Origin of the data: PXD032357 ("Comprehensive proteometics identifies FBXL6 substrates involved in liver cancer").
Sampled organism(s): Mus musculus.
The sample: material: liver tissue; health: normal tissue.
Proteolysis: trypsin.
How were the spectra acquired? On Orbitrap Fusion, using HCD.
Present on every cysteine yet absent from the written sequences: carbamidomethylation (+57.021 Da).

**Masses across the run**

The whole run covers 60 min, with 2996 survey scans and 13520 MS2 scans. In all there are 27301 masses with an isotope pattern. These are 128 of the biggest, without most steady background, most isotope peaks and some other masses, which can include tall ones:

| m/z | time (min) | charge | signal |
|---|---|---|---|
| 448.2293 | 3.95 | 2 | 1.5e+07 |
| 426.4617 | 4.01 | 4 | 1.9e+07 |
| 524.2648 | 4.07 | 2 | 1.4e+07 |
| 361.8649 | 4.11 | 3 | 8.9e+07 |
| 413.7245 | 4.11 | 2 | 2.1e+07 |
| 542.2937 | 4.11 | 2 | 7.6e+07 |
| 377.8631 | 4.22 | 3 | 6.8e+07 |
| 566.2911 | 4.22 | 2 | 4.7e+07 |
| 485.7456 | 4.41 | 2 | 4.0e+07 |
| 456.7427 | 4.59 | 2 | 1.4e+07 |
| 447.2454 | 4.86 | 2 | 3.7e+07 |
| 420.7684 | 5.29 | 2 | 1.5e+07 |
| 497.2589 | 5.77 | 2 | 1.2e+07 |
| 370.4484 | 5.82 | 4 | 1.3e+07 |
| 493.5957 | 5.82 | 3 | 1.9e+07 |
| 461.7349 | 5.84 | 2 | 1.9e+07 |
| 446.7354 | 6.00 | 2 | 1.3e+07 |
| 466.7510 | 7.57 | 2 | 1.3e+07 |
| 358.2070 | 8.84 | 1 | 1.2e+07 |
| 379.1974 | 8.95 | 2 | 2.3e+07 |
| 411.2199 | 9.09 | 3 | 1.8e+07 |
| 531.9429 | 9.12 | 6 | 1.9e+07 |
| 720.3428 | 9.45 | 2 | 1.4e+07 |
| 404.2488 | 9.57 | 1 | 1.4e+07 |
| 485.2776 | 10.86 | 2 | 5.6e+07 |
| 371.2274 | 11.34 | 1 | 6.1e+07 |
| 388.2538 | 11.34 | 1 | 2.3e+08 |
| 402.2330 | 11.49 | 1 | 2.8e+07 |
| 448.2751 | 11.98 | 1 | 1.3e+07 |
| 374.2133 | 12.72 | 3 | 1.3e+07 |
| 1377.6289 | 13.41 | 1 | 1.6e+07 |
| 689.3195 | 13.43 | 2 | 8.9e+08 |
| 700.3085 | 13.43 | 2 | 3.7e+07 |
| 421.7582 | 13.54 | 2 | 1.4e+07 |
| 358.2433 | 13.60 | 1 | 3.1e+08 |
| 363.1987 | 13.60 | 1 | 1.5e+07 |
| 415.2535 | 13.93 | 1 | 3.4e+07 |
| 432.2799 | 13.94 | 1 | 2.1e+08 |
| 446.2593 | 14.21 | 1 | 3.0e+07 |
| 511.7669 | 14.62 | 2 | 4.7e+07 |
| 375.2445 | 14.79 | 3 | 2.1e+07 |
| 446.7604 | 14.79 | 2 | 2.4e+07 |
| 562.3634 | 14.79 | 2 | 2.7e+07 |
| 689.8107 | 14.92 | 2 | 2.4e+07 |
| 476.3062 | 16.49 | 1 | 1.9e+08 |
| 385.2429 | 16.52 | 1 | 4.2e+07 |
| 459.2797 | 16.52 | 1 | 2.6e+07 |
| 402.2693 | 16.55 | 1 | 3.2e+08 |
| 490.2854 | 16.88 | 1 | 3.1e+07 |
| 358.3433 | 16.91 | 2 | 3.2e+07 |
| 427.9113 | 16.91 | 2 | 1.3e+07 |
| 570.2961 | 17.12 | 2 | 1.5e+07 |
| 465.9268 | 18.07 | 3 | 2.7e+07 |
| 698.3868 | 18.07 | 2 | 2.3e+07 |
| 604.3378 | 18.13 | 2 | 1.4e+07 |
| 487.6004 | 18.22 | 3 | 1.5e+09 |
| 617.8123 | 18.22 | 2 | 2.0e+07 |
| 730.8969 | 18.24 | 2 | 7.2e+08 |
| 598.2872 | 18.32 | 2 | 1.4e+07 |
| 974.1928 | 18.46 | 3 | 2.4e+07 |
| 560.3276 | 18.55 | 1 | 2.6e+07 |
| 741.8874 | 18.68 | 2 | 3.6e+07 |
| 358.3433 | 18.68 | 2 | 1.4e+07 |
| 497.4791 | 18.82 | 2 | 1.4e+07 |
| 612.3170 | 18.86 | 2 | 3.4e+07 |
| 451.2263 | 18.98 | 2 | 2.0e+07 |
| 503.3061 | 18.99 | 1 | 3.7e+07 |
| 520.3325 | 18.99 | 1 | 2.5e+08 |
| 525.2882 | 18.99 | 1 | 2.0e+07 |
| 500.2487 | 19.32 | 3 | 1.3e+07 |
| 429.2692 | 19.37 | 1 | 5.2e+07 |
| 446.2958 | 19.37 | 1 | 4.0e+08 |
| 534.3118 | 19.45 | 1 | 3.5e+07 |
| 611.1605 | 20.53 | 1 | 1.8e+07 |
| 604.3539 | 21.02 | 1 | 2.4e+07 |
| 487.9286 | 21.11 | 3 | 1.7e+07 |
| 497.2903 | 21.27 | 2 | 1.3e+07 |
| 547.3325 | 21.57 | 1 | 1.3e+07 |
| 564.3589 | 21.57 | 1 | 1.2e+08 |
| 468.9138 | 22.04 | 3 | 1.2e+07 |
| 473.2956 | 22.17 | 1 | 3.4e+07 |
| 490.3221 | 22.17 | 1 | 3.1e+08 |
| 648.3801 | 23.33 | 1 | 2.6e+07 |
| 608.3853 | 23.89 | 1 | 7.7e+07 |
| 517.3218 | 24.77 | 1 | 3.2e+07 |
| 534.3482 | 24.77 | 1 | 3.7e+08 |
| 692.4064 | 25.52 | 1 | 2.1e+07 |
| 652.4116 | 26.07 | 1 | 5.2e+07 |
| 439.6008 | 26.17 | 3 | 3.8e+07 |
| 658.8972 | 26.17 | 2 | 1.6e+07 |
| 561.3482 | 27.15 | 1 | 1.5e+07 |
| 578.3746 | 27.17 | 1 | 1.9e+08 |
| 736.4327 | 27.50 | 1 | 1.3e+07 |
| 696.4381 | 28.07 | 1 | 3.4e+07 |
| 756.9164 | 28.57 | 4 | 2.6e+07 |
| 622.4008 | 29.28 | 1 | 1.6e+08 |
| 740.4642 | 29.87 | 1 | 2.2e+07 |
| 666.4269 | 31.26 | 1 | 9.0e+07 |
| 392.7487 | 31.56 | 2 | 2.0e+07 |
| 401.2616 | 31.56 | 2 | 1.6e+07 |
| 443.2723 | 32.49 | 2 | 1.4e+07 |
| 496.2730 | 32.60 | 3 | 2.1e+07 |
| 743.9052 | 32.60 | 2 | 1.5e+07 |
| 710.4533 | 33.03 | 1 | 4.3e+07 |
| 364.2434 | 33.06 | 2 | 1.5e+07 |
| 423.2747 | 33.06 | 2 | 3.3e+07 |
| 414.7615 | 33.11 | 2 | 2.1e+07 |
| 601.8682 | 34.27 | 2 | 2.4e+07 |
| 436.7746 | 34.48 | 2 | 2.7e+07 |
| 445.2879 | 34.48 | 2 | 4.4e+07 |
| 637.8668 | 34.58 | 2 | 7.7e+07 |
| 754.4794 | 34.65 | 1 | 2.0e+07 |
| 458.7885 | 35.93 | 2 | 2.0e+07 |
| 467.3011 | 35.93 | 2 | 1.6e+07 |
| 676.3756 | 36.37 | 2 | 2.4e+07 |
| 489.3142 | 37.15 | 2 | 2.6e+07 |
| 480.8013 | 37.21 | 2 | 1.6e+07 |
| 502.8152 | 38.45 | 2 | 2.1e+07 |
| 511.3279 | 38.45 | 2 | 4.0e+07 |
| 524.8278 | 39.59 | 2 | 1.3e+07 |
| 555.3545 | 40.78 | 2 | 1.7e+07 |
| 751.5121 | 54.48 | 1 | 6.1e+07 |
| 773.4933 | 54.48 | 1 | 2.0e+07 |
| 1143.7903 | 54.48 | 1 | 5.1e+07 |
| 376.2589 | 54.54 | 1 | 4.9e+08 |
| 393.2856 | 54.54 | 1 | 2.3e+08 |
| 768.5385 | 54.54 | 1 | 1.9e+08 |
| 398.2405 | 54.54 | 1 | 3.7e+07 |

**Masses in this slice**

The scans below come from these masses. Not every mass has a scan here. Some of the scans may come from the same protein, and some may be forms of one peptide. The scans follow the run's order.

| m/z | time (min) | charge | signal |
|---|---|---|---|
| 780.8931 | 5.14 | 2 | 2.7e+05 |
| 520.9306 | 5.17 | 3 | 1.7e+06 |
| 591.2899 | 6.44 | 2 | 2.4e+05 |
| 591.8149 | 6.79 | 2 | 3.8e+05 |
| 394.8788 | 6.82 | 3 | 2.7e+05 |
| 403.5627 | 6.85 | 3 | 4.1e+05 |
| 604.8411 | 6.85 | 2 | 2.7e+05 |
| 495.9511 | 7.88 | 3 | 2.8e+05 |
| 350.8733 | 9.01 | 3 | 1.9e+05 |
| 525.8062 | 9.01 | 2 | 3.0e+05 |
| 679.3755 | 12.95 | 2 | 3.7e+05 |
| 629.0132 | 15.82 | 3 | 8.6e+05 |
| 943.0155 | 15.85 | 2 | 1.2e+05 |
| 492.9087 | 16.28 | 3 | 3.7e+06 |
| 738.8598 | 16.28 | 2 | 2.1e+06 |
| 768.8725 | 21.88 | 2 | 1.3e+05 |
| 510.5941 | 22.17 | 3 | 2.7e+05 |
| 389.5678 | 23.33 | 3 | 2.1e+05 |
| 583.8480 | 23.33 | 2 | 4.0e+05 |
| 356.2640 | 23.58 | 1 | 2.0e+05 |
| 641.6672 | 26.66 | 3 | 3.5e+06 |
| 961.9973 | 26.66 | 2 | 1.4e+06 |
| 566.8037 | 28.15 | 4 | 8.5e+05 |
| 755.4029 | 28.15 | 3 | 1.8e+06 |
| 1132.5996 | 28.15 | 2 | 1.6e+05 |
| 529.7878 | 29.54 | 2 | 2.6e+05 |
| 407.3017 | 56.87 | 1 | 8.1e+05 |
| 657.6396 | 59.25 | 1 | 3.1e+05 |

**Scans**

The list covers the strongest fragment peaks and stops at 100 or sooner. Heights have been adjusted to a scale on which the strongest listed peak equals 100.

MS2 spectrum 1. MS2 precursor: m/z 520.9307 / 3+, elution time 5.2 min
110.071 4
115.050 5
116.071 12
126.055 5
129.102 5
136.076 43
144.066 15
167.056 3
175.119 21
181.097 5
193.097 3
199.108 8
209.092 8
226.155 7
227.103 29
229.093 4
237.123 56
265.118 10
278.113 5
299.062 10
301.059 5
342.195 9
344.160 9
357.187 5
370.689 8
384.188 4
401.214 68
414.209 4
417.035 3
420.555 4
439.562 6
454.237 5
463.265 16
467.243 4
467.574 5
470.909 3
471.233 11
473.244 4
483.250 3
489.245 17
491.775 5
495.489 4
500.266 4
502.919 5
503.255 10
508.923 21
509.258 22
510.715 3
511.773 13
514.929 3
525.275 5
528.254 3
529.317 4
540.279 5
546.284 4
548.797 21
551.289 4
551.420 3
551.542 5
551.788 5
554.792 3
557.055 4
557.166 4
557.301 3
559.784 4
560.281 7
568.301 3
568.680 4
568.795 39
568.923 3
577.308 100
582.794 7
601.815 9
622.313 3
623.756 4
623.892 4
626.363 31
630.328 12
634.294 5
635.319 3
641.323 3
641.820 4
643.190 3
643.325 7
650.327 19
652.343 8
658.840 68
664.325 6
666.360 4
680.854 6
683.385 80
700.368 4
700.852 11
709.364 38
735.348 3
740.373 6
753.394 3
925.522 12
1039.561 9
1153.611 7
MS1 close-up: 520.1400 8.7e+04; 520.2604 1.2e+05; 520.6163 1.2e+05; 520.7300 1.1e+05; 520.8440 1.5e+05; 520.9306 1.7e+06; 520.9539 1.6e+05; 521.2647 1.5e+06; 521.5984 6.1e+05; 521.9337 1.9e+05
Proposed peptide: (ac)-TTYNNK(gg)GPKPER, 0.99
From: 4-hydroxyphenylpyruvate dioxygenase (Hpd, P49429)
Assignments: 116.07 [a1] | 136.08 [imm(Y)] | 144.07 [b1] | 175.12 [y1] | 226.16 [int PK] | 227.10 [b2-18] | 229.09 [int NN] | 237.12 [int TY-28] | 265.12 [int TY] | 278.11 [int YN] | 342.20 [y6^2] | 357.19 [int NK(gg)] | 384.19 [y3-17] | 401.21 [y3] | 414.21 [int NK(gg)G] | 439.56 [y10^3] | 463.27 [y7^2] | 471.23 [int NNK(gg)] | 473.24 [y11^3] | 511.77 [y8-17^2] | 514.93 [p-18^3] | 528.25 [int NNK(gg)G] | 568.30 [y9-18^2] | 568.80 [y9-17^2] | 577.31 [y9^2] | 626.36 [y5] | 634.29 [int YNNK(gg)] | 650.33 [y10-17^2] | 658.84 [y10^2] | 666.36 [y6-17] | 683.39 [y6] | 700.85 [y11-17^2] | 709.36 [y11^2] | 925.52 [y7] | 1039.56 [y8] | 1153.61 [y9]

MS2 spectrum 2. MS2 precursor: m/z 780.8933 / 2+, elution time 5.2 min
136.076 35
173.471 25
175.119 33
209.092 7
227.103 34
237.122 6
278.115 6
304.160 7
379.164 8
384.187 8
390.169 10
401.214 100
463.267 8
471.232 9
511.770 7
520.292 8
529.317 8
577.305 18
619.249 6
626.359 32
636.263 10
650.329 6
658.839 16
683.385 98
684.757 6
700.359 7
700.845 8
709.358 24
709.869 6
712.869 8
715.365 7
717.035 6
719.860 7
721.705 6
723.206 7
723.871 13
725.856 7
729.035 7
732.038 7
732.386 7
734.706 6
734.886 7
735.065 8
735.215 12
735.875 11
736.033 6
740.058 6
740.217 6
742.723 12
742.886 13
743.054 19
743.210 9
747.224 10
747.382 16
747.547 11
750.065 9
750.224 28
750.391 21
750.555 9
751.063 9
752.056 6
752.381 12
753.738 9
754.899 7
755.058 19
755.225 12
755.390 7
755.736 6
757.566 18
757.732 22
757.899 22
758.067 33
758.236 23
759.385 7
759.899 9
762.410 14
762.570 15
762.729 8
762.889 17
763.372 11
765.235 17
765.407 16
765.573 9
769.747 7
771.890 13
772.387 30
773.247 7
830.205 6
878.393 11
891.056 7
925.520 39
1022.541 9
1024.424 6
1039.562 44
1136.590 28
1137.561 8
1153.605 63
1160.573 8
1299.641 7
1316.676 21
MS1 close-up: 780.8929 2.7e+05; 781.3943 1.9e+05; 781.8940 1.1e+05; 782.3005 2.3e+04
The same neutral mass as scan 1, in a different charge state and at about the same time. The peaks in common include that scan's y6, y7, y7^2, y8, y9, y9^2, y10^2 and y11^2.
Proposed peptide: (ac)-TTYNNK(gg)GPKPER, 0.99
From: 4-hydroxyphenylpyruvate dioxygenase (Hpd, P49429)
Assignments: 136.08 [imm(Y)] | 175.12 [y1] | 227.10 [b2-18] | 278.12 [int YN] | 304.16 [y2] | 379.16 [int TYN] | 384.19 [y3-17] | 390.17 [b3-18] | 401.21 [y3] | 463.27 [y7^2] | 471.23 [int NNK(gg)] | 511.77 [y8-17^2] | 520.29 [y8^2] | 529.32 [y4] | 577.31 [y9^2] | 626.36 [y5] | 636.26 [b5] | 650.33 [y10-17^2] | 658.84 [y10^2] | 683.39 [y6] | 700.36 [y11-18^2] | 700.85 [y11-17^2] | 709.36 [y11^2] | 771.89 [p-18^2] | 772.39 [p-17^2] | 878.39 [b6] | 925.52 [y7] | 1022.54 [y8-17] | 1039.56 [y8] | 1136.59 [y9-17] | 1153.61 [y9] | 1160.57 [b9] | 1299.64 [y10-17] | 1316.68 [y10]

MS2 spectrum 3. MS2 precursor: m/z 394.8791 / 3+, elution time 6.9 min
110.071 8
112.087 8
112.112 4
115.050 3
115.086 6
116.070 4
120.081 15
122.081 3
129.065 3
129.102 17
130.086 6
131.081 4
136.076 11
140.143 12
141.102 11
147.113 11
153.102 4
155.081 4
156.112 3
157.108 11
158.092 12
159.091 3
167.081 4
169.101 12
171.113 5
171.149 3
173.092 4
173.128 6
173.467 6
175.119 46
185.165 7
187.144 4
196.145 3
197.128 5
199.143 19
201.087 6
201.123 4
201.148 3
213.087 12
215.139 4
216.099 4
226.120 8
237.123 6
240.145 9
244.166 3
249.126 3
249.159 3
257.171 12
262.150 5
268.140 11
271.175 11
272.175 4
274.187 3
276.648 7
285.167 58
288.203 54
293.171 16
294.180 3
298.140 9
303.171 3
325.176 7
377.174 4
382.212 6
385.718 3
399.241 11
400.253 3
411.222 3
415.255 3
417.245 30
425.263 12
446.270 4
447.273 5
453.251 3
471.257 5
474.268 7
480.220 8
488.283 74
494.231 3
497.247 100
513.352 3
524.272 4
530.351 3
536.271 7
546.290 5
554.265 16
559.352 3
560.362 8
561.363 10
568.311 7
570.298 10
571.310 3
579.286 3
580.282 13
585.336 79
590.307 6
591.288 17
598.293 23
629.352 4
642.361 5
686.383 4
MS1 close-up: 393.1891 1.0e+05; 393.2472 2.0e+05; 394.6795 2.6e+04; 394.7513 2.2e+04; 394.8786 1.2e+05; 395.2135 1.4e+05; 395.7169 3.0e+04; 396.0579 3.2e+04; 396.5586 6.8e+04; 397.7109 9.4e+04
Proposed peptide: RQPDTPAELR, 0.99
From: Maleylacetoacetate isomerase (Gstz1, Q9WVL0)
Assignments: 112.09 [imm(R-17)] | 157.11 [y1-18] | 158.09 [y1-17] | 173.09 [int AE-28] | 175.12 [y1] | 201.09 [int AE] | 213.09 [int PD] | 226.12 [int QP] | 249.13 [b4^2] | 257.17 [a2] | 268.14 [b2-17] | 271.18 [y2-17] | 285.17 [b2] | 288.20 [y2] | 293.17 [y5^2] | 298.14 [int PAE] | 411.22 [int PAEL] | 417.25 [y3] | 471.26 [y4-17] | 480.22 [b4-17] | 488.28 [y4] | 497.25 [b4] | 568.31 [y5-17] | 570.30 [a5] | 580.28 [b5-18] | 585.34 [y5] | 598.29 [b5] | 686.38 [y6]

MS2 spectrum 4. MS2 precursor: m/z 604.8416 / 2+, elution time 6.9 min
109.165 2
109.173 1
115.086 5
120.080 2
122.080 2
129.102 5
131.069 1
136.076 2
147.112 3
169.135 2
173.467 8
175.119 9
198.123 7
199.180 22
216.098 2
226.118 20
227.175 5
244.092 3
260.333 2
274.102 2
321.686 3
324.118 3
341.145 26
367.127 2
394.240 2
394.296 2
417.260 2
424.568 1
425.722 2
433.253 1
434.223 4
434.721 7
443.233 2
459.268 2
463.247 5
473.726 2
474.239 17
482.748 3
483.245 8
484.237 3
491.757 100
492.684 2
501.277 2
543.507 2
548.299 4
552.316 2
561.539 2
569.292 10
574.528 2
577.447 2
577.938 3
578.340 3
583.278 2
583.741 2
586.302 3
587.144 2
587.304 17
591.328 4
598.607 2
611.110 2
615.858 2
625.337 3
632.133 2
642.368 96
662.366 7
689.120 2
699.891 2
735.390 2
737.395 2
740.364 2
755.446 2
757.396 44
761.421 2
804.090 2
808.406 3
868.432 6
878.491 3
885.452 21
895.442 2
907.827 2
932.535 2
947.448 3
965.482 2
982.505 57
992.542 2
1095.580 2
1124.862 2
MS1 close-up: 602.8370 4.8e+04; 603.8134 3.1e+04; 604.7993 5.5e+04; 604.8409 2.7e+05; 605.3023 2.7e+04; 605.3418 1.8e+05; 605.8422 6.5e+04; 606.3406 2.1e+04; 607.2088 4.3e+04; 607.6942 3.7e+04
Proposed peptide: LLPQDPQK(gg)R, 0.99
From: Maleylacetoacetate isomerase (Gstz1, Q9WVL0)
Assignments: 175.12 [y1] | 198.12 [int PQ-28] | 199.18 [a2] | 216.10 [int QD-28] | 226.12 [int PQ] | 227.18 [b2] | 244.09 [int QD] | 321.69 [y4^2] | 341.15 [int PQD] | 417.26 [y2] | 434.22 [y6-18^2] | 434.72 [y6-17^2] | 443.23 [y6^2] | 482.75 [y7-18^2] | 483.25 [y7-17^2] | 491.76 [y7^2] | 548.30 [y8^2] | 625.34 [y4-17] | 642.37 [y4] | 740.36 [y5-17] | 757.40 [y5] | 868.43 [y6-17] | 885.45 [y6] | 965.48 [y7-17] | 982.51 [y7] | 1095.58 [y8]

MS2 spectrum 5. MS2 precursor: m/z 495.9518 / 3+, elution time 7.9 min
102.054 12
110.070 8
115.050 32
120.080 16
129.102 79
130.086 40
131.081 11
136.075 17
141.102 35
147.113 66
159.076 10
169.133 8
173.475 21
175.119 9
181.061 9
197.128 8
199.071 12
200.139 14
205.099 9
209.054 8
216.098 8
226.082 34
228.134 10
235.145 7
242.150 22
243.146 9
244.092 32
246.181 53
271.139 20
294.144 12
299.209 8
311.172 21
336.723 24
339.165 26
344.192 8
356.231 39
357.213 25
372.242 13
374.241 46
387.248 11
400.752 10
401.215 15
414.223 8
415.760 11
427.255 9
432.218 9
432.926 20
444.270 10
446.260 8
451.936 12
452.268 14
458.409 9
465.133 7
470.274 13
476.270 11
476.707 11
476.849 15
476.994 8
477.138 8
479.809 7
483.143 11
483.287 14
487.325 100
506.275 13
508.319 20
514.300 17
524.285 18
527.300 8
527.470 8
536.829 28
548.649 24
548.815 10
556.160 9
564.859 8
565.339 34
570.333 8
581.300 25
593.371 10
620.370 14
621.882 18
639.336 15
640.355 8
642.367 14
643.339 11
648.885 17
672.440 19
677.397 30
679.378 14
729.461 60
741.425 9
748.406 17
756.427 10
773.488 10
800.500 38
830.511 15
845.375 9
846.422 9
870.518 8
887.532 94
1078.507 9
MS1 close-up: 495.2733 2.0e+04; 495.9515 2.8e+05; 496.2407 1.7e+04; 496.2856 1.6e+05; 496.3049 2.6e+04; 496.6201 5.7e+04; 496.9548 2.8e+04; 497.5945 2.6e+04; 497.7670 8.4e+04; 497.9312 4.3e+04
Proposed peptide: ENLK(gg)SAK(gg)IQVK, 0.90
From: 4-hydroxyphenylpyruvate dioxygenase (Hpd, P49429)
Assignments: 102.05 [a1] | 129.10 [y1-18] | 130.09 [y1-17] | 147.11 [y1] | 216.10 [a2] | 226.08 [b2-18] | 244.09 [b2] | 246.18 [y2] | 339.17 [b3-18] | 356.23 [y3-18] | 357.21 [y3-17] | 374.24 [y3] | 400.75 [y6^2] | 401.22 [int K(gg)SA] | 444.27 [y7^2] | 470.27 [int NLK(gg)] | 487.33 [y4] | 514.30 [int LK(gg)SA] | 565.34 [y8^2] | 581.30 [b4-18] | 621.88 [y9^2] | 729.46 [y5] | 800.50 [y6] | 887.53 [y7]

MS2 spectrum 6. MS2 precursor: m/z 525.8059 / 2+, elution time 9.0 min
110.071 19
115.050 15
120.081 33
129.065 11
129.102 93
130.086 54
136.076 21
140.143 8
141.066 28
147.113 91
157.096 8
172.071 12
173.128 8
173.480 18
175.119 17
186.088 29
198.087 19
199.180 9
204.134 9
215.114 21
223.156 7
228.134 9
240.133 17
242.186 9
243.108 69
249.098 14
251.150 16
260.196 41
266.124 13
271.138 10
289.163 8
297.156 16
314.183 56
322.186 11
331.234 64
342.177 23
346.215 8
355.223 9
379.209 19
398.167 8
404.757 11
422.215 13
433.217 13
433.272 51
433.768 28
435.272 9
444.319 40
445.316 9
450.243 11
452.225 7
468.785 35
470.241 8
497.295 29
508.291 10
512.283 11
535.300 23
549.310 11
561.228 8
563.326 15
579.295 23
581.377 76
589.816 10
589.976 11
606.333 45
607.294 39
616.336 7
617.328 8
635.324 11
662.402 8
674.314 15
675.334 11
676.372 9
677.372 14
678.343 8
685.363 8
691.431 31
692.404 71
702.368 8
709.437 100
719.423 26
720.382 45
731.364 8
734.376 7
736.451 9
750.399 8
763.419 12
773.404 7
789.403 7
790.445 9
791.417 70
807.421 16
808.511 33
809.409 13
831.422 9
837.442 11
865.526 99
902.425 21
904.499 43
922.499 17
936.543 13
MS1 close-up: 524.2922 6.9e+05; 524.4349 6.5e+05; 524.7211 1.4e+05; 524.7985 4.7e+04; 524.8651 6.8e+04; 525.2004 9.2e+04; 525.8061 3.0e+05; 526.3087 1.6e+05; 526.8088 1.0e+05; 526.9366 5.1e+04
Proposed peptide: GGAGVQHIALK, 0.99
From: 4-hydroxyphenylpyruvate dioxygenase (Hpd, P49429)
Assignments: 110.07 [imm(H)] | 115.05 [b2] | 129.07 [int GA] | 129.10 [y1-18] | 130.09 [y1-17] | 147.11 [y1] | 157.10 [int GV] | 186.09 [b3] | 215.11 [a4] | 223.16 [int HI-28] | 228.13 [int VQ] | 242.19 [y2-18] | 243.11 [b4] | 251.15 [int HI] | 260.20 [y2] | 266.12 [int QH] | 314.18 [a5] | 322.19 [int HIA] | 331.23 [y3] | 342.18 [b5] | 355.22 [y6^2] | 379.21 [int QHI] | 404.76 [y7^2] | 422.22 [int GVQH] | 435.27 [int HIAL] | 444.32 [y4] | 450.24 [int QHIA] | 452.23 [b6-18] | 468.79 [y9^2] | 470.24 [b6] | 497.30 [y10^2] | 581.38 [y5] | 607.29 [b7] | 692.40 [y6-17] | 702.37 [b8-18] | 709.44 [y6] | 720.38 [b8] | 763.42 [a9] | 773.40 [b9-18] | 791.42 [b9] | 808.51 [y7] | 865.53 [y8] | 904.50 [b10]

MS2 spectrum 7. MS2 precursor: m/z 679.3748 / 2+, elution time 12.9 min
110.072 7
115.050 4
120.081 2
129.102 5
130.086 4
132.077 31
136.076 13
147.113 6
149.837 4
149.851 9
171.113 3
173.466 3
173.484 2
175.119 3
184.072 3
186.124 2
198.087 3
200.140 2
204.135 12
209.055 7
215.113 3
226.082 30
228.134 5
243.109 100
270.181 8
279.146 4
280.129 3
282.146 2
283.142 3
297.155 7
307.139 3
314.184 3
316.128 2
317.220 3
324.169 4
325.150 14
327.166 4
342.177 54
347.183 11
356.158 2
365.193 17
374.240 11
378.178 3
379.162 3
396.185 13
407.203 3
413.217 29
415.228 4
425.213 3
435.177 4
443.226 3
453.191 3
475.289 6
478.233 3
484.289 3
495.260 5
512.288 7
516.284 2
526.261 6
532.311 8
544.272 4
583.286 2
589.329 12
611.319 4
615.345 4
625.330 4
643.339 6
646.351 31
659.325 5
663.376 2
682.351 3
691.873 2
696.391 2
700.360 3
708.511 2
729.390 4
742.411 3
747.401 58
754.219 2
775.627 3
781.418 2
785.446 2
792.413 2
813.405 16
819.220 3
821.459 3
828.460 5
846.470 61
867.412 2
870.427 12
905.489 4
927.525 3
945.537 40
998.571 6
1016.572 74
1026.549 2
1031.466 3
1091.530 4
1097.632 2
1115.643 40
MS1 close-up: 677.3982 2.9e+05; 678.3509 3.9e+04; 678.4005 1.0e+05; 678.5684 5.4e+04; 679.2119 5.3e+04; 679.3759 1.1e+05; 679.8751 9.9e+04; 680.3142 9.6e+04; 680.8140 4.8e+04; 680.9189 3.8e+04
Proposed peptide: NQVAVVTGGGTGIGK, 0.99
From: Peroxisomal trans-2-enoyl-CoA reductase (Pecr, Q99MZ7)
Assignments: 115.05 [int GG] | 129.10 [y1-18] | 130.09 [y1-17] | 147.11 [y1] | 171.11 [int VA] | 186.12 [y2-18] | 200.14 [int QV-28] | 204.14 [y2] | 215.11 [a2] | 226.08 [b2-17] | 228.13 [int QV] | 243.11 [b2] | 270.18 [int VAV] | 314.18 [a3] | 317.22 [y3] | 324.17 [b3-18] | 325.15 [b3-17] | 342.18 [b3] | 374.24 [y4] | 396.19 [b4-17] | 413.22 [b4] | 415.23 [y10-17^2] | 475.29 [y5] | 484.29 [a5] | 495.26 [b5-17] | 512.29 [b5] | 532.31 [y6] | 589.33 [y7] | 646.35 [y8] | 729.39 [y9-18] | 747.40 [y9] | 828.46 [y10-18] | 846.47 [y10] | 927.53 [y11-18] | 945.54 [y11] | 998.57 [y12-18] | 1016.57 [y12] | 1097.63 [y13-18] | 1115.64 [y13]

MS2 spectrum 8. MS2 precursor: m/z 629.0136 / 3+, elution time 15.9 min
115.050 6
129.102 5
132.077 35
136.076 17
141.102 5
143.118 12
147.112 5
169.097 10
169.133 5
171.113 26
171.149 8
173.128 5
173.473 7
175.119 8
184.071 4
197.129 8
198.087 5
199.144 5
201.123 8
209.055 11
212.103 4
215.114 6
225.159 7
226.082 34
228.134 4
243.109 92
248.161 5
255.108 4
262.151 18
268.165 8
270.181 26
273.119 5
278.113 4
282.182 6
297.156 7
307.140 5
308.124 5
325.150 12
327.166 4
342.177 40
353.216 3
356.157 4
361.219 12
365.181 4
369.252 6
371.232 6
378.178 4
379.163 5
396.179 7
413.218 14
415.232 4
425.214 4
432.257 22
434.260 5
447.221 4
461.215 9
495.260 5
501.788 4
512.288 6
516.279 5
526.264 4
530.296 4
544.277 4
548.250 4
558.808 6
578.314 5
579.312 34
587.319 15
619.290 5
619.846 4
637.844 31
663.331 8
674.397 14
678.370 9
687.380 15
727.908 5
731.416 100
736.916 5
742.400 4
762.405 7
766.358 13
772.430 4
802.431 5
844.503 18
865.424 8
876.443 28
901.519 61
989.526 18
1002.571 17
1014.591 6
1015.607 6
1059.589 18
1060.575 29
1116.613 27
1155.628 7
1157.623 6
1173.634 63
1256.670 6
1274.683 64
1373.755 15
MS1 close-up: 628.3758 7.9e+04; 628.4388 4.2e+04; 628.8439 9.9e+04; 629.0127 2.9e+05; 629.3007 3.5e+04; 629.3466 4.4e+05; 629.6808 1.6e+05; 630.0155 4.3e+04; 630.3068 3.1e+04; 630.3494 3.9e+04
Relative to scan 7, the neutral mass is about 527.28 Da heavier. The peaks in common include that scan's b2, b3, b4 and b5. Shifted by that mass: that scan's y1 to 674.40 (y5 here), y2 to 731.42 (y6 here), y3 to 844.50 (y7 here), y4 to 901.52 (y8 here), y5 to 1002.57 (y9 here).
Proposed peptide: NQVAVVTGGGTGIGK(gg)AVSR, 0.99
From: Peroxisomal trans-2-enoyl-CoA reductase (Pecr, Q99MZ7)
Assignments: 115.05 [int GG] | 143.12 [int VA-28] | 171.11 [int VA] | 171.15 [int VV-28] | 173.13 [int VT-28] | 175.12 [y1] | 199.14 [int VV] | 201.12 [int VT] | 215.11 [a2] | 226.08 [b2-17] | 228.13 [int QV] | 243.11 [b2] | 262.15 [y2] | 270.18 [int VAV] | 273.12 [int TGGG] | 325.15 [b3-17] | 342.18 [b3] | 361.22 [y3] | 369.25 [int VAVV] | 413.22 [b4] | 415.23 [y4-17] | 432.26 [y4] | 495.26 [b5-17] | 501.79 [y9^2] | 512.29 [b5] | 530.30 [y10^2] | 558.81 [y11^2] | 578.31 [y12-18^2] | 587.32 [y12^2] | 637.84 [y13^2] | 674.40 [y5] | 678.37 [y14-18^2] | 687.38 [y14^2] | 727.91 [y15-18^2] | 731.42 [y6] | 736.92 [y15^2] | 772.43 [y16^2] | 844.50 [y7] | 901.52 [y8] | 1002.57 [y9] | 1059.59 [y10] | 1116.61 [y11] | 1155.63 [y12-18] | 1173.63 [y12] | 1256.67 [y13-18] | 1274.68 [y13] | 1373.76 [y14]

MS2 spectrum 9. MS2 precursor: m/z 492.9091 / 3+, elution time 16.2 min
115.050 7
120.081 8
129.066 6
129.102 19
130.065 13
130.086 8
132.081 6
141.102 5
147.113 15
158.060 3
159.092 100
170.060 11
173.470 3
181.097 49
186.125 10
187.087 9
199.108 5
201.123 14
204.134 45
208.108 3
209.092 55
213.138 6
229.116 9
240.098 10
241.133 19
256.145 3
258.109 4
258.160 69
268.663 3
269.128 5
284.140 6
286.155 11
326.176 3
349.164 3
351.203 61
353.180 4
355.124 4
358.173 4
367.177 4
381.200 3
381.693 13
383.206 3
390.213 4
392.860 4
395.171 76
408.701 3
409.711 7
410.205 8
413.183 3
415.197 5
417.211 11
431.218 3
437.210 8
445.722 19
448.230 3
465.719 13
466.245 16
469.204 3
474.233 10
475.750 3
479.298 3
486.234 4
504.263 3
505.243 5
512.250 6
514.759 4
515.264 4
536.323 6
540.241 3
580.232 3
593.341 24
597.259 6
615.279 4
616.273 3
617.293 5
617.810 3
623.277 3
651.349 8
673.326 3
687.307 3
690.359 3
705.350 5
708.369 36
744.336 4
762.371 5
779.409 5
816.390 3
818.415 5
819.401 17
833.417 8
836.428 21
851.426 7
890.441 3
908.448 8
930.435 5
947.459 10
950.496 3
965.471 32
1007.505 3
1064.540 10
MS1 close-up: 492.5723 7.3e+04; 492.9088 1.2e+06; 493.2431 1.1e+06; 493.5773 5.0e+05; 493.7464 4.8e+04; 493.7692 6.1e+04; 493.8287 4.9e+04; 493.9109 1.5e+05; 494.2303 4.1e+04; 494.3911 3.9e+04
Proposed peptide: EPWVEQDK(gg)FGK, 0.99
From: 4-hydroxyphenylpyruvate dioxygenase (Hpd, P49429)
Assignments: 120.08 [imm(F)] | 129.10 [y1-18] | 130.09 [y1-17] | 147.11 [y1] | 159.09 [imm(W)] | 186.13 [y2-18] | 199.11 [a2] | 201.12 [int VE-28] | 204.13 [y2] | 209.09 [b2-18] | 229.12 [int VE] | 240.10 [int EQ-18] | 256.15 [int PW-28] | 258.11 [int EQ] | 258.16 [int WV-28] | 284.14 [int PW] | 286.16 [int WV] | 351.20 [y3] | 358.17 [int DK(gg)] | 383.21 [int PWV] | 390.21 [int K(gg)F] | 395.17 [b3-18] | 409.71 [y6-18^2] | 410.21 [y6-17^2] | 413.18 [b3] | 415.20 [int WVE] | 474.23 [y7-18^2] | 486.23 [int QDK(gg)] | 505.24 [int DK(gg)F] | 512.25 [b4] | 593.34 [y4] | 615.28 [int EQDK(gg)] | 617.29 [y9-17^2] | 623.28 [b5-18] | 690.36 [y5-18] | 708.37 [y5] | 818.42 [y6-18] | 819.40 [y6-17] | 836.43 [y6] | 947.46 [y7-18] | 965.47 [y7] | 1064.54 [y8]

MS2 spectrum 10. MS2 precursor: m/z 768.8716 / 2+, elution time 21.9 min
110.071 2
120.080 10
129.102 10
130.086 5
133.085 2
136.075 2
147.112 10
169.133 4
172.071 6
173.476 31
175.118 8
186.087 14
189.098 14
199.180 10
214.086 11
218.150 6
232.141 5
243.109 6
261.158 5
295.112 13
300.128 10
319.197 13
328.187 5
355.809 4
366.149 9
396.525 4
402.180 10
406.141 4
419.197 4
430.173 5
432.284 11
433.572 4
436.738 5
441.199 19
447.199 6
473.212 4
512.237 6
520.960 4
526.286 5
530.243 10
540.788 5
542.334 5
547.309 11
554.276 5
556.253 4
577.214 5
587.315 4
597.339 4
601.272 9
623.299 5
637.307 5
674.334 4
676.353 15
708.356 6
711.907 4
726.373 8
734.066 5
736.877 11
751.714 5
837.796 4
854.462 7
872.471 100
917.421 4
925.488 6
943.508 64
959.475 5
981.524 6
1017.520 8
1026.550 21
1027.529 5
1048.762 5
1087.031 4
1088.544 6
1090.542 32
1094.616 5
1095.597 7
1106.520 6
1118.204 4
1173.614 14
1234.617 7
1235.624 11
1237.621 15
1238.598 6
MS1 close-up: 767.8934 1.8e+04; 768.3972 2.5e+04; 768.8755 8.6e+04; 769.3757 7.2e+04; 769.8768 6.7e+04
Proposed peptide: GGGQFM(ox)APVEDITAK, 0.99
From: Peroxisomal trans-2-enoyl-CoA reductase (Pecr, Q99MZ7)
Assignments: 120.08 [imm(F)] | 129.10 [y1-18] | 130.09 [y1-17] | 147.11 [y1] | 172.07 [b3] | 186.09 [int GQ] | 218.15 [y2] | 243.11 [int GGQ] | 295.11 [int FM(ox)] | 300.13 [b4] | 319.20 [y3] | 366.15 [int FM(ox)A] | 430.17 [b5-17] | 432.28 [y4] | 436.74 [y8^2] | 441.20 [int PVED] | 447.20 [b5] | 547.31 [y5] | 577.21 [b6-17] | 601.27 [b7-64] | 674.33 [y12-18^2] | 676.35 [y6] | 736.88 [p-64^2] | 854.46 [y8-18] | 872.47 [y8] | 925.49 [y9-18] | 943.51 [y9] | 1026.55 [y10-64] | 1090.54 [y10] | 1173.61 [y11-64] | 1237.62 [y11]

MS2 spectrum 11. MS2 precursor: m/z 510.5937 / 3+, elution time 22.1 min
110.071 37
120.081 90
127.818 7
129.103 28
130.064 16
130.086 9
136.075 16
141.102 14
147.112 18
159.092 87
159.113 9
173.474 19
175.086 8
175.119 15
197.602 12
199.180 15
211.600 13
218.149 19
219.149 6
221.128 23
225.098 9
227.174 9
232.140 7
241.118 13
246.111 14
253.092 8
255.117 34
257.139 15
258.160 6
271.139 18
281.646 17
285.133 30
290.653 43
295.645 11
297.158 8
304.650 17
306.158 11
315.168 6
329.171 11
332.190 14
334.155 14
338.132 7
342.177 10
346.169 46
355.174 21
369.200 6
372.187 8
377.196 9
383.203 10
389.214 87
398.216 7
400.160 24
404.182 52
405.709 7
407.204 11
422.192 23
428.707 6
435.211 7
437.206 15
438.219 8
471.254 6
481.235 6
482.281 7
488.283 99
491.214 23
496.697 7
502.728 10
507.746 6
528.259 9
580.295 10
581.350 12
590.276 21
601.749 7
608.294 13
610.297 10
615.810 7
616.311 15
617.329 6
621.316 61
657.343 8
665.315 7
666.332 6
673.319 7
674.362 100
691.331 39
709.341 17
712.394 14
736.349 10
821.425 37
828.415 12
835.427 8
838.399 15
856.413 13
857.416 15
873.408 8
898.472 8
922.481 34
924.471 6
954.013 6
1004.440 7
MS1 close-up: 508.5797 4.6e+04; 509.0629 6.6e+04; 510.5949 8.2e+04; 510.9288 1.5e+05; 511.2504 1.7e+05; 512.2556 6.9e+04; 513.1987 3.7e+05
Proposed peptide: HFHSVTFWVGNAK, 0.99
From: 4-hydroxyphenylpyruvate dioxygenase (Hpd, P49429)
Assignments: 110.07 [imm(H)] | 120.08 [imm(F)] | 129.10 [y1-18] | 130.09 [y1-17] | 147.11 [y1] | 159.09 [imm(W)] | 211.60 [b3^2] | 218.15 [y2] | 225.10 [int HS] | 246.11 [b4-18^2] | 255.12 [b4^2] | 257.14 [a2] | 271.14 [int VGN] | 285.13 [b2] | 295.65 [b5-18^2] | 304.65 [b5^2] | 306.16 [int FW-28] | 315.17 [y3-17] | 329.17 [y6-17^2] | 332.19 [y3] | 334.16 [int FW] | 342.18 [int VGNA] | 346.17 [b6-18^2] | 355.17 [b6^2] | 372.19 [y4-17] | 389.21 [y4] | 404.18 [b3-18] | 422.19 [b3] | 428.71 [b7^2] | 471.25 [y5-17] | 488.28 [y5] | 491.21 [b4-18] | 580.30 [a5] | 590.28 [b5-18] | 608.29 [b5] | 657.34 [y6-17] | 674.36 [y6] | 691.33 [b6-18] | 709.34 [b6] | 821.43 [y7] | 828.42 [a7] | 838.40 [b7-18] | 856.41 [b7] | 922.48 [y8]

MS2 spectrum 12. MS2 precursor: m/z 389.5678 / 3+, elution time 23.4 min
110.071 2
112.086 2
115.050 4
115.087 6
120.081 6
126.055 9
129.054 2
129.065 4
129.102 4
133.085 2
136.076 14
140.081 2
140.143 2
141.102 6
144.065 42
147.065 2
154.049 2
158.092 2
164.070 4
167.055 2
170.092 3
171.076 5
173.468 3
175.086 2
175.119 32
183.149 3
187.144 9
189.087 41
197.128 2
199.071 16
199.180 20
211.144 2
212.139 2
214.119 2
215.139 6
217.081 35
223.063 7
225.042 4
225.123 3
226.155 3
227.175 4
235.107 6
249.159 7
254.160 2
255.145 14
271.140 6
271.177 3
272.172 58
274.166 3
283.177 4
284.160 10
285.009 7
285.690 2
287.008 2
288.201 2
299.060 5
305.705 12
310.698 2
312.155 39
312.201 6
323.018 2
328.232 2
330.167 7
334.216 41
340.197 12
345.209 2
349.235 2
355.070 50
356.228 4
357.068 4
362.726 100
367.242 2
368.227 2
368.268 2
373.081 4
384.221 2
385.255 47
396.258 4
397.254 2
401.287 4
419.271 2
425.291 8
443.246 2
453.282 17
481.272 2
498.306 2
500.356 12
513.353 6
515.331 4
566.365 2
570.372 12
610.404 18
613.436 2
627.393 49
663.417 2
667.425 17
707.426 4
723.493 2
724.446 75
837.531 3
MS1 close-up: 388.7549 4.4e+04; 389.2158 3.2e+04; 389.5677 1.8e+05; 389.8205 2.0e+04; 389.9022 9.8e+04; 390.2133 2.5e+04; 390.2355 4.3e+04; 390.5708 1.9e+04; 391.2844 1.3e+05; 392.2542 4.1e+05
Proposed peptide: DTLLPK(gg)LPR, 0.99
From: 4-hydroxyphenylpyruvate dioxygenase (Hpd, P49429)
Assignments: 112.09 [imm(R-17)] | 158.09 [y1-17] | 175.12 [y1] | 183.15 [int LP-28] | 187.14 [int TL-28] | 189.09 [a2] | 197.13 [int TL-18] | 199.07 [b2-18] | 199.18 [int LL-28] | 211.14 [int LP] | 215.14 [int TL] | 217.08 [b2] | 227.18 [int LL] | 254.16 [y2-18] | 255.15 [y2-17] | 272.17 [y2] | 312.16 [b3-18] | 312.20 [int PK(gg)-28] | 328.23 [int K(gg)L-28] | 330.17 [b3] | 340.20 [int PK(gg)] | 356.23 [int K(gg)L] | 362.73 [y5^2] | 367.24 [y3-18] | 368.23 [y3-17] | 385.26 [y3] | 419.27 [y6^2] | 443.25 [b4] | 453.28 [int LPK(gg)] | 566.37 [int LLPK(gg)] | 627.39 [y4] | 707.43 [y5-17] | 724.45 [y5] | 837.53 [y6]

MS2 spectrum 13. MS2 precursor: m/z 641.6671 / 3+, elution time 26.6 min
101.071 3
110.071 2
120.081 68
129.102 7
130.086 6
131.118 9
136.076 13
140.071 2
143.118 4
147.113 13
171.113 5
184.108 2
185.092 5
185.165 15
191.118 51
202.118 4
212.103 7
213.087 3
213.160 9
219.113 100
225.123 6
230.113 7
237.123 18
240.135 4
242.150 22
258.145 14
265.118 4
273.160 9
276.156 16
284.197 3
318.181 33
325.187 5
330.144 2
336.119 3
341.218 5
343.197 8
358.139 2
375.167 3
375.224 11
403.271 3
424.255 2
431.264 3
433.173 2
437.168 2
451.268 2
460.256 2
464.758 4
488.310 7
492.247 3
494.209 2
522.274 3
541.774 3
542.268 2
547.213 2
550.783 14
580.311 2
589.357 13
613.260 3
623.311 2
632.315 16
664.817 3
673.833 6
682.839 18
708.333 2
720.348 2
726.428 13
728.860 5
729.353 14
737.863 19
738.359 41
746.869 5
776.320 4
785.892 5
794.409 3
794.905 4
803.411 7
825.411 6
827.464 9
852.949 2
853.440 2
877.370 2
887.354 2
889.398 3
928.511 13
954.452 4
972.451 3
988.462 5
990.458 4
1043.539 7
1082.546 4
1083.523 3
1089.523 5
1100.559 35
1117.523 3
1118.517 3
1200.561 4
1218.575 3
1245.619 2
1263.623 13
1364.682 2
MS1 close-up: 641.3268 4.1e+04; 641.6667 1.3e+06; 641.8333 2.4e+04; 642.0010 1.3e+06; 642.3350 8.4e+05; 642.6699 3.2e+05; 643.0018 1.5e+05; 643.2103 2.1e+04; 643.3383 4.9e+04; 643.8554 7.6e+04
Proposed peptide: FAVLQTYGDTTHTLVEK, 0.99
From: 4-hydroxyphenylpyruvate dioxygenase (Hpd, P49429)
Assignments: 101.07 [imm(Q)] | 110.07 [imm(H)] | 120.08 [imm(F)] | 129.10 [y1-18] | 130.09 [y1-17] | 136.08 [imm(Y)] | 143.12 [int AV-28] | 147.11 [y1] | 171.11 [int AV] | 185.17 [int VL-28] | 191.12 [a2] | 202.12 [int QT-28] | 212.10 [int QT-18] | 213.16 [int VL] | 219.11 [b2] | 230.11 [int QT] | 237.12 [int TY-28] | 242.15 [int LQ] | 258.15 [y2-18] | 265.12 [int TY] | 276.16 [y2] | 284.20 [int AVL] | 318.18 [b3] | 325.19 [int LQT-18] | 336.12 [int YGD] | 341.22 [int VLQ] | 343.20 [int LQT] | 375.22 [y3] | 403.27 [a4] | 431.26 [b4] | 437.17 [int TYGD] | 451.27 [int HTLV] | 464.76 [y8^2] | 488.31 [y4] | 522.27 [y9^2] | 541.77 [y10-18^2] | 542.27 [y10-17^2] | 550.78 [y10^2] | 589.36 [y5] | 623.31 [y11-18^2] | 632.32 [y11^2] | 673.83 [y12-18^2] | 682.84 [y12^2] | 737.86 [y13-18^2] | 738.36 [y13-17^2] | 746.87 [y13^2] | 794.41 [y14-18^2] | 794.91 [y14-17^2] | 803.41 [y14^2] | 827.46 [y7] | 852.95 [y15^2] | 928.51 [y8] | 1043.54 [y9] | 1082.55 [y10-18] | 1083.52 [y10-17] | 1100.56 [y10] | 1245.62 [y11-18] | 1263.62 [y11] | 1364.68 [y12]

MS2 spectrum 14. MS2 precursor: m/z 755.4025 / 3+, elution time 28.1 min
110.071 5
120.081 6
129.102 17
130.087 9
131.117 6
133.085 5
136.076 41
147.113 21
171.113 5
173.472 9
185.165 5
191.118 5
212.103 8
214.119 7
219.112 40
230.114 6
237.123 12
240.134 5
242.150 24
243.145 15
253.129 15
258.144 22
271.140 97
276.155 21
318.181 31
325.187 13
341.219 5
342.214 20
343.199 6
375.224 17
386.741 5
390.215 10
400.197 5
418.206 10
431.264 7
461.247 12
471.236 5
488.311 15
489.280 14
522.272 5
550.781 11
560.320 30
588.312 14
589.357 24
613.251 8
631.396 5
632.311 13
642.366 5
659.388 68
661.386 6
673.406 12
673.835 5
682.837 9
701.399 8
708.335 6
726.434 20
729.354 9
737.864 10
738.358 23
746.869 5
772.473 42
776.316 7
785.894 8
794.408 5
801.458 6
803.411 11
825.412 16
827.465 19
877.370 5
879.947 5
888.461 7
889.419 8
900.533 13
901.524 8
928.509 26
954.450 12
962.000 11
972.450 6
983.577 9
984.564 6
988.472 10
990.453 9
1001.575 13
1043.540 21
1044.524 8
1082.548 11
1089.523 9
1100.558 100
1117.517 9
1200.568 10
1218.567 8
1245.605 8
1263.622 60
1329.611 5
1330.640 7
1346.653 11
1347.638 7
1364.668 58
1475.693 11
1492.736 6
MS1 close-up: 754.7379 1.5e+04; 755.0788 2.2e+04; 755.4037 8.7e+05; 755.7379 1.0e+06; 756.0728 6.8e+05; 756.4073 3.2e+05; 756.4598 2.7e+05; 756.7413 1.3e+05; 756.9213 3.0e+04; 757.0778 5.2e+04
Compared with scan 13, the neutral mass is about 341.21 Da heavier. The peaks in common include that scan's y10, y10^2, y11, y11^2, y12, y12^2, y13^2 and y14^2. Moved by the same mass: scan 13's b2 to 560.32 (b4 here), b3 to 659.39 (b5 here), b4 to 772.47 (b6 here).
Proposed peptide: VK(gg)FAVLQTYGDTTHTLVEK, 0.99
From: 4-hydroxyphenylpyruvate dioxygenase (Hpd, P49429)
Assignments: 110.07 [imm(H)] | 120.08 [imm(F)] | 129.10 [y1-18] | 130.09 [y1-17] | 136.08 [imm(Y)] | 147.11 [y1] | 171.11 [int AV] | 191.12 [int FA-28] | 212.10 [int QT-18] | 219.11 [int FA] | 230.11 [int QT] | 242.15 [int LQ] | 258.14 [y2-18] | 276.16 [y2] | 318.18 [int FAV] | 325.19 [b2-17] | 341.22 [int VLQ] | 342.21 [b2] | 343.20 [int LQT] | 375.22 [y3] | 386.74 [b6^2] | 390.22 [int K(gg)F] | 431.26 [int FAVL] | 461.25 [int K(gg)FA] | 488.31 [y4] | 489.28 [b3] | 522.27 [y9^2] | 550.78 [y10^2] | 560.32 [b4] | 589.36 [y5] | 631.40 [a5] | 632.31 [y11^2] | 642.37 [b5-17] | 659.39 [b5] | 673.84 [y12-18^2] | 682.84 [y12^2] | 737.86 [y13-18^2] | 738.36 [y13-17^2] | 746.87 [y13^2] | 772.47 [b6] | 794.41 [y14-18^2] | 803.41 [y14^2] | 827.47 [y7] | 879.95 [b15-18^2] | 888.46 [y16^2] | 900.53 [b7] | 928.51 [y8] | 962.00 [y17^2] | 983.58 [b8-18] | 1001.58 [b8] | 1043.54 [y9] | 1082.55 [y10-18] | 1100.56 [y10] | 1245.61 [y11-18] | 1263.62 [y11] | 1346.65 [y12-18] | 1347.64 [y12-17] | 1364.67 [y12] | 1475.69 [y13-17] | 1492.74 [y13]

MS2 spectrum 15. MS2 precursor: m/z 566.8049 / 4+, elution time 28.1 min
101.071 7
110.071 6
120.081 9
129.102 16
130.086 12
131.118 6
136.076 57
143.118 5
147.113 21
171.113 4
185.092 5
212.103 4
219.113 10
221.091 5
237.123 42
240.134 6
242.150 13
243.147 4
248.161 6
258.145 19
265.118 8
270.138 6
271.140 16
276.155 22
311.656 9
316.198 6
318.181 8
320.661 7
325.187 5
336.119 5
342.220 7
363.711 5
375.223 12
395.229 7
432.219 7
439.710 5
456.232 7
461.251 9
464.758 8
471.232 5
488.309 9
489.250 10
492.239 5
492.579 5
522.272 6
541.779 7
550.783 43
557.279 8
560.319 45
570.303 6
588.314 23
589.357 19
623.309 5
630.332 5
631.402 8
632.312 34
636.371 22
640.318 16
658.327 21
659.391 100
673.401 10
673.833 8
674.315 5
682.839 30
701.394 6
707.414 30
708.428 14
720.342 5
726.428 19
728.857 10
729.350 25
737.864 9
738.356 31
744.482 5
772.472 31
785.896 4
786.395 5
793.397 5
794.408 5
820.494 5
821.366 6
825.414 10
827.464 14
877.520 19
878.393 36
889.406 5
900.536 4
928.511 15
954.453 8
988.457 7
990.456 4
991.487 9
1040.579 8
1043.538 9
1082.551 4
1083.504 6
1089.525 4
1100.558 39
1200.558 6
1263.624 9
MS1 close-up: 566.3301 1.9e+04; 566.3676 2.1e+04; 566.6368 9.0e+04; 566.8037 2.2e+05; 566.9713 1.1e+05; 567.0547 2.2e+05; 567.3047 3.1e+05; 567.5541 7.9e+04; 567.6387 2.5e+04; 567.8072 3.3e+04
The same neutral mass as scan 14, in a different charge state and at about the same time. Recurring here: scan 14's y8, y9, y9^2, y10, y10^2, y11, y11^2 and y12^2.
Proposed peptide: VK(gg)FAVLQTYGDTTHTLVEK, 0.99
From: 4-hydroxyphenylpyruvate dioxygenase (Hpd, P49429)
Assignments: 101.07 [imm(Q)] | 110.07 [imm(H)] | 120.08 [imm(F)] | 129.10 [y1-18] | 130.09 [y1-17] | 136.08 [imm(Y)] | 143.12 [int AV-28] | 147.11 [y1] | 171.11 [int AV] | 219.11 [int FA] | 221.09 [int YG] | 237.12 [int TY-28] | 242.15 [int LQ] | 258.15 [y2-18] | 265.12 [int TY] | 276.16 [y2] | 318.18 [int FAV] | 325.19 [b2-17] | 336.12 [int YGD] | 363.71 [y6^2] | 375.22 [y3] | 461.25 [int K(gg)FA] | 464.76 [y8^2] | 488.31 [y4] | 522.27 [y9^2] | 541.78 [y10-18^2] | 550.78 [y10^2] | 560.32 [b4] | 589.36 [y5] | 623.31 [y11-18^2] | 632.31 [y11^2] | 659.39 [b5] | 673.83 [y12-18^2] | 682.84 [y12^2] | 737.86 [y13-18^2] | 738.36 [y13-17^2] | 744.48 [a6] | 772.47 [b6] | 794.41 [y14-18^2] | 827.46 [y7] | 900.54 [b7] | 928.51 [y8] | 1043.54 [y9] | 1082.55 [y10-18] | 1100.56 [y10] | 1263.62 [y11]

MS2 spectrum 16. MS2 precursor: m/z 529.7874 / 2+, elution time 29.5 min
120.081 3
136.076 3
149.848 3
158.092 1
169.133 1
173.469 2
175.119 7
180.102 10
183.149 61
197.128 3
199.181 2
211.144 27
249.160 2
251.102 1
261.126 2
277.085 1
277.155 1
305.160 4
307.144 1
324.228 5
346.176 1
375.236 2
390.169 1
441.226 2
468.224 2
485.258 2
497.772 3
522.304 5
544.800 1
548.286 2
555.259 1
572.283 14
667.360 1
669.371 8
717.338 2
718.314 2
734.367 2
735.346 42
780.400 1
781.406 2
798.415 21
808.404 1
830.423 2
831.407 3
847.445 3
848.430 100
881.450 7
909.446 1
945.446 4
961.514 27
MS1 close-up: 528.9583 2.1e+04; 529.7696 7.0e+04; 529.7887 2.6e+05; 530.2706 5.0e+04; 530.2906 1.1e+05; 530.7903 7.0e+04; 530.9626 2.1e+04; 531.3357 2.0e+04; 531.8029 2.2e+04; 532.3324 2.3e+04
Proposed peptide: PILYSYFR, 0.99
From: Maleylacetoacetate isomerase (Gstz1, Q9WVL0)
Assignments: 120.08 [imm(F)] | 136.08 [imm(Y)] | 158.09 [y1-17] | 175.12 [y1] | 183.15 [a2] | 211.14 [b2] | 249.16 [int LY-28] | 251.10 [int YS] | 277.16 [int LY] | 305.16 [y2-17] | 324.23 [b3] | 468.22 [y3-17] | 555.26 [y4-17] | 572.28 [y4] | 717.34 [y5-18] | 718.31 [y5-17] | 735.35 [y5] | 830.42 [y6-18] | 831.41 [y6-17] | 848.43 [y6] | 961.51 [y7]

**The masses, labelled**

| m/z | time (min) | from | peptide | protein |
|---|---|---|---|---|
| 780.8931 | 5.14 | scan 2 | (ac)-TTYNNK(gg)GPKPER | Hpd |
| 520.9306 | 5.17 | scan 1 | (ac)-TTYNNK(gg)GPKPER | Hpd |
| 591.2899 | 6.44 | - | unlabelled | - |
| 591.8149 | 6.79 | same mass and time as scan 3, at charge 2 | RQPDTPAELR | Gstz1 |
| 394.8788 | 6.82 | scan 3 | RQPDTPAELR | Gstz1 |
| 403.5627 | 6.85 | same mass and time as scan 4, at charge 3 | LLPQDPQK(gg)R | Gstz1 |
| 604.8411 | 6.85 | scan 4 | LLPQDPQK(gg)R | Gstz1 |
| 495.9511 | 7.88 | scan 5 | ENLK(gg)SAK(gg)IQVK | Hpd |
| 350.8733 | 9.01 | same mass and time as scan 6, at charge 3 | GGAGVQHIALK | Hpd |
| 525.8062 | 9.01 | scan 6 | GGAGVQHIALK | Hpd |
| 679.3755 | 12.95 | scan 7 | NQVAVVTGGGTGIGK | Pecr |
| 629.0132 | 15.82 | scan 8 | NQVAVVTGGGTGIGK(gg)AVSR | Pecr |
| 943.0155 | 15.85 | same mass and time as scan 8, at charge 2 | NQVAVVTGGGTGIGK(gg)AVSR | Pecr |
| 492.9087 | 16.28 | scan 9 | EPWVEQDK(gg)FGK | Hpd |
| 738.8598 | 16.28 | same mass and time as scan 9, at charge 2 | EPWVEQDK(gg)FGK | Hpd |
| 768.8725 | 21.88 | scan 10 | GGGQFM(ox)APVEDITAK | Pecr |
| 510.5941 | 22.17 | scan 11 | HFHSVTFWVGNAK | Hpd |
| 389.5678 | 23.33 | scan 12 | DTLLPK(gg)LPR | Hpd |
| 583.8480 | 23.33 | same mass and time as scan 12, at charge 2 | DTLLPK(gg)LPR | Hpd |
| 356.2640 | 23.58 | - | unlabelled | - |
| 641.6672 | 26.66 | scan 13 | FAVLQTYGDTTHTLVEK | Hpd |
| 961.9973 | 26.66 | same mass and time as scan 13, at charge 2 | FAVLQTYGDTTHTLVEK | Hpd |
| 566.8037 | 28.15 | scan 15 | VK(gg)FAVLQTYGDTTHTLVEK | Hpd |
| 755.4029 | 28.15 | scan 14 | VK(gg)FAVLQTYGDTTHTLVEK | Hpd |
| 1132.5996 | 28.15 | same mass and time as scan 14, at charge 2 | VK(gg)FAVLQTYGDTTHTLVEK | Hpd |
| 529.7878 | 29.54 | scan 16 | PILYSYFR | Gstz1 |
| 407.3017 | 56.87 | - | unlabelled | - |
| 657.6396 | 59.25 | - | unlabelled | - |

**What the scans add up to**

- Scans 1, 2, 5, 6, 9, 11, 12, 13, 14 and 15: 8 peptides of 4-hydroxyphenylpyruvate dioxygenase (Hpd, P49429). These scans cover residues 2-13, 18-30, 120-149, 167-175, 260-270 and 301-311 of its 393 residues.
- Scans 3, 4 and 16: 3 peptides of Maleylacetoacetate isomerase (Gstz1, Q9WVL0). These scans cover residues 6-13, 88-96 and 206-215 of its 216 residues.
- Scans 7, 8 and 10: 3 peptides of Peroxisomal trans-2-enoyl-CoA reductase (Pecr, Q99MZ7). These scans cover residues 18-36 and 108-122 of its 303 residues.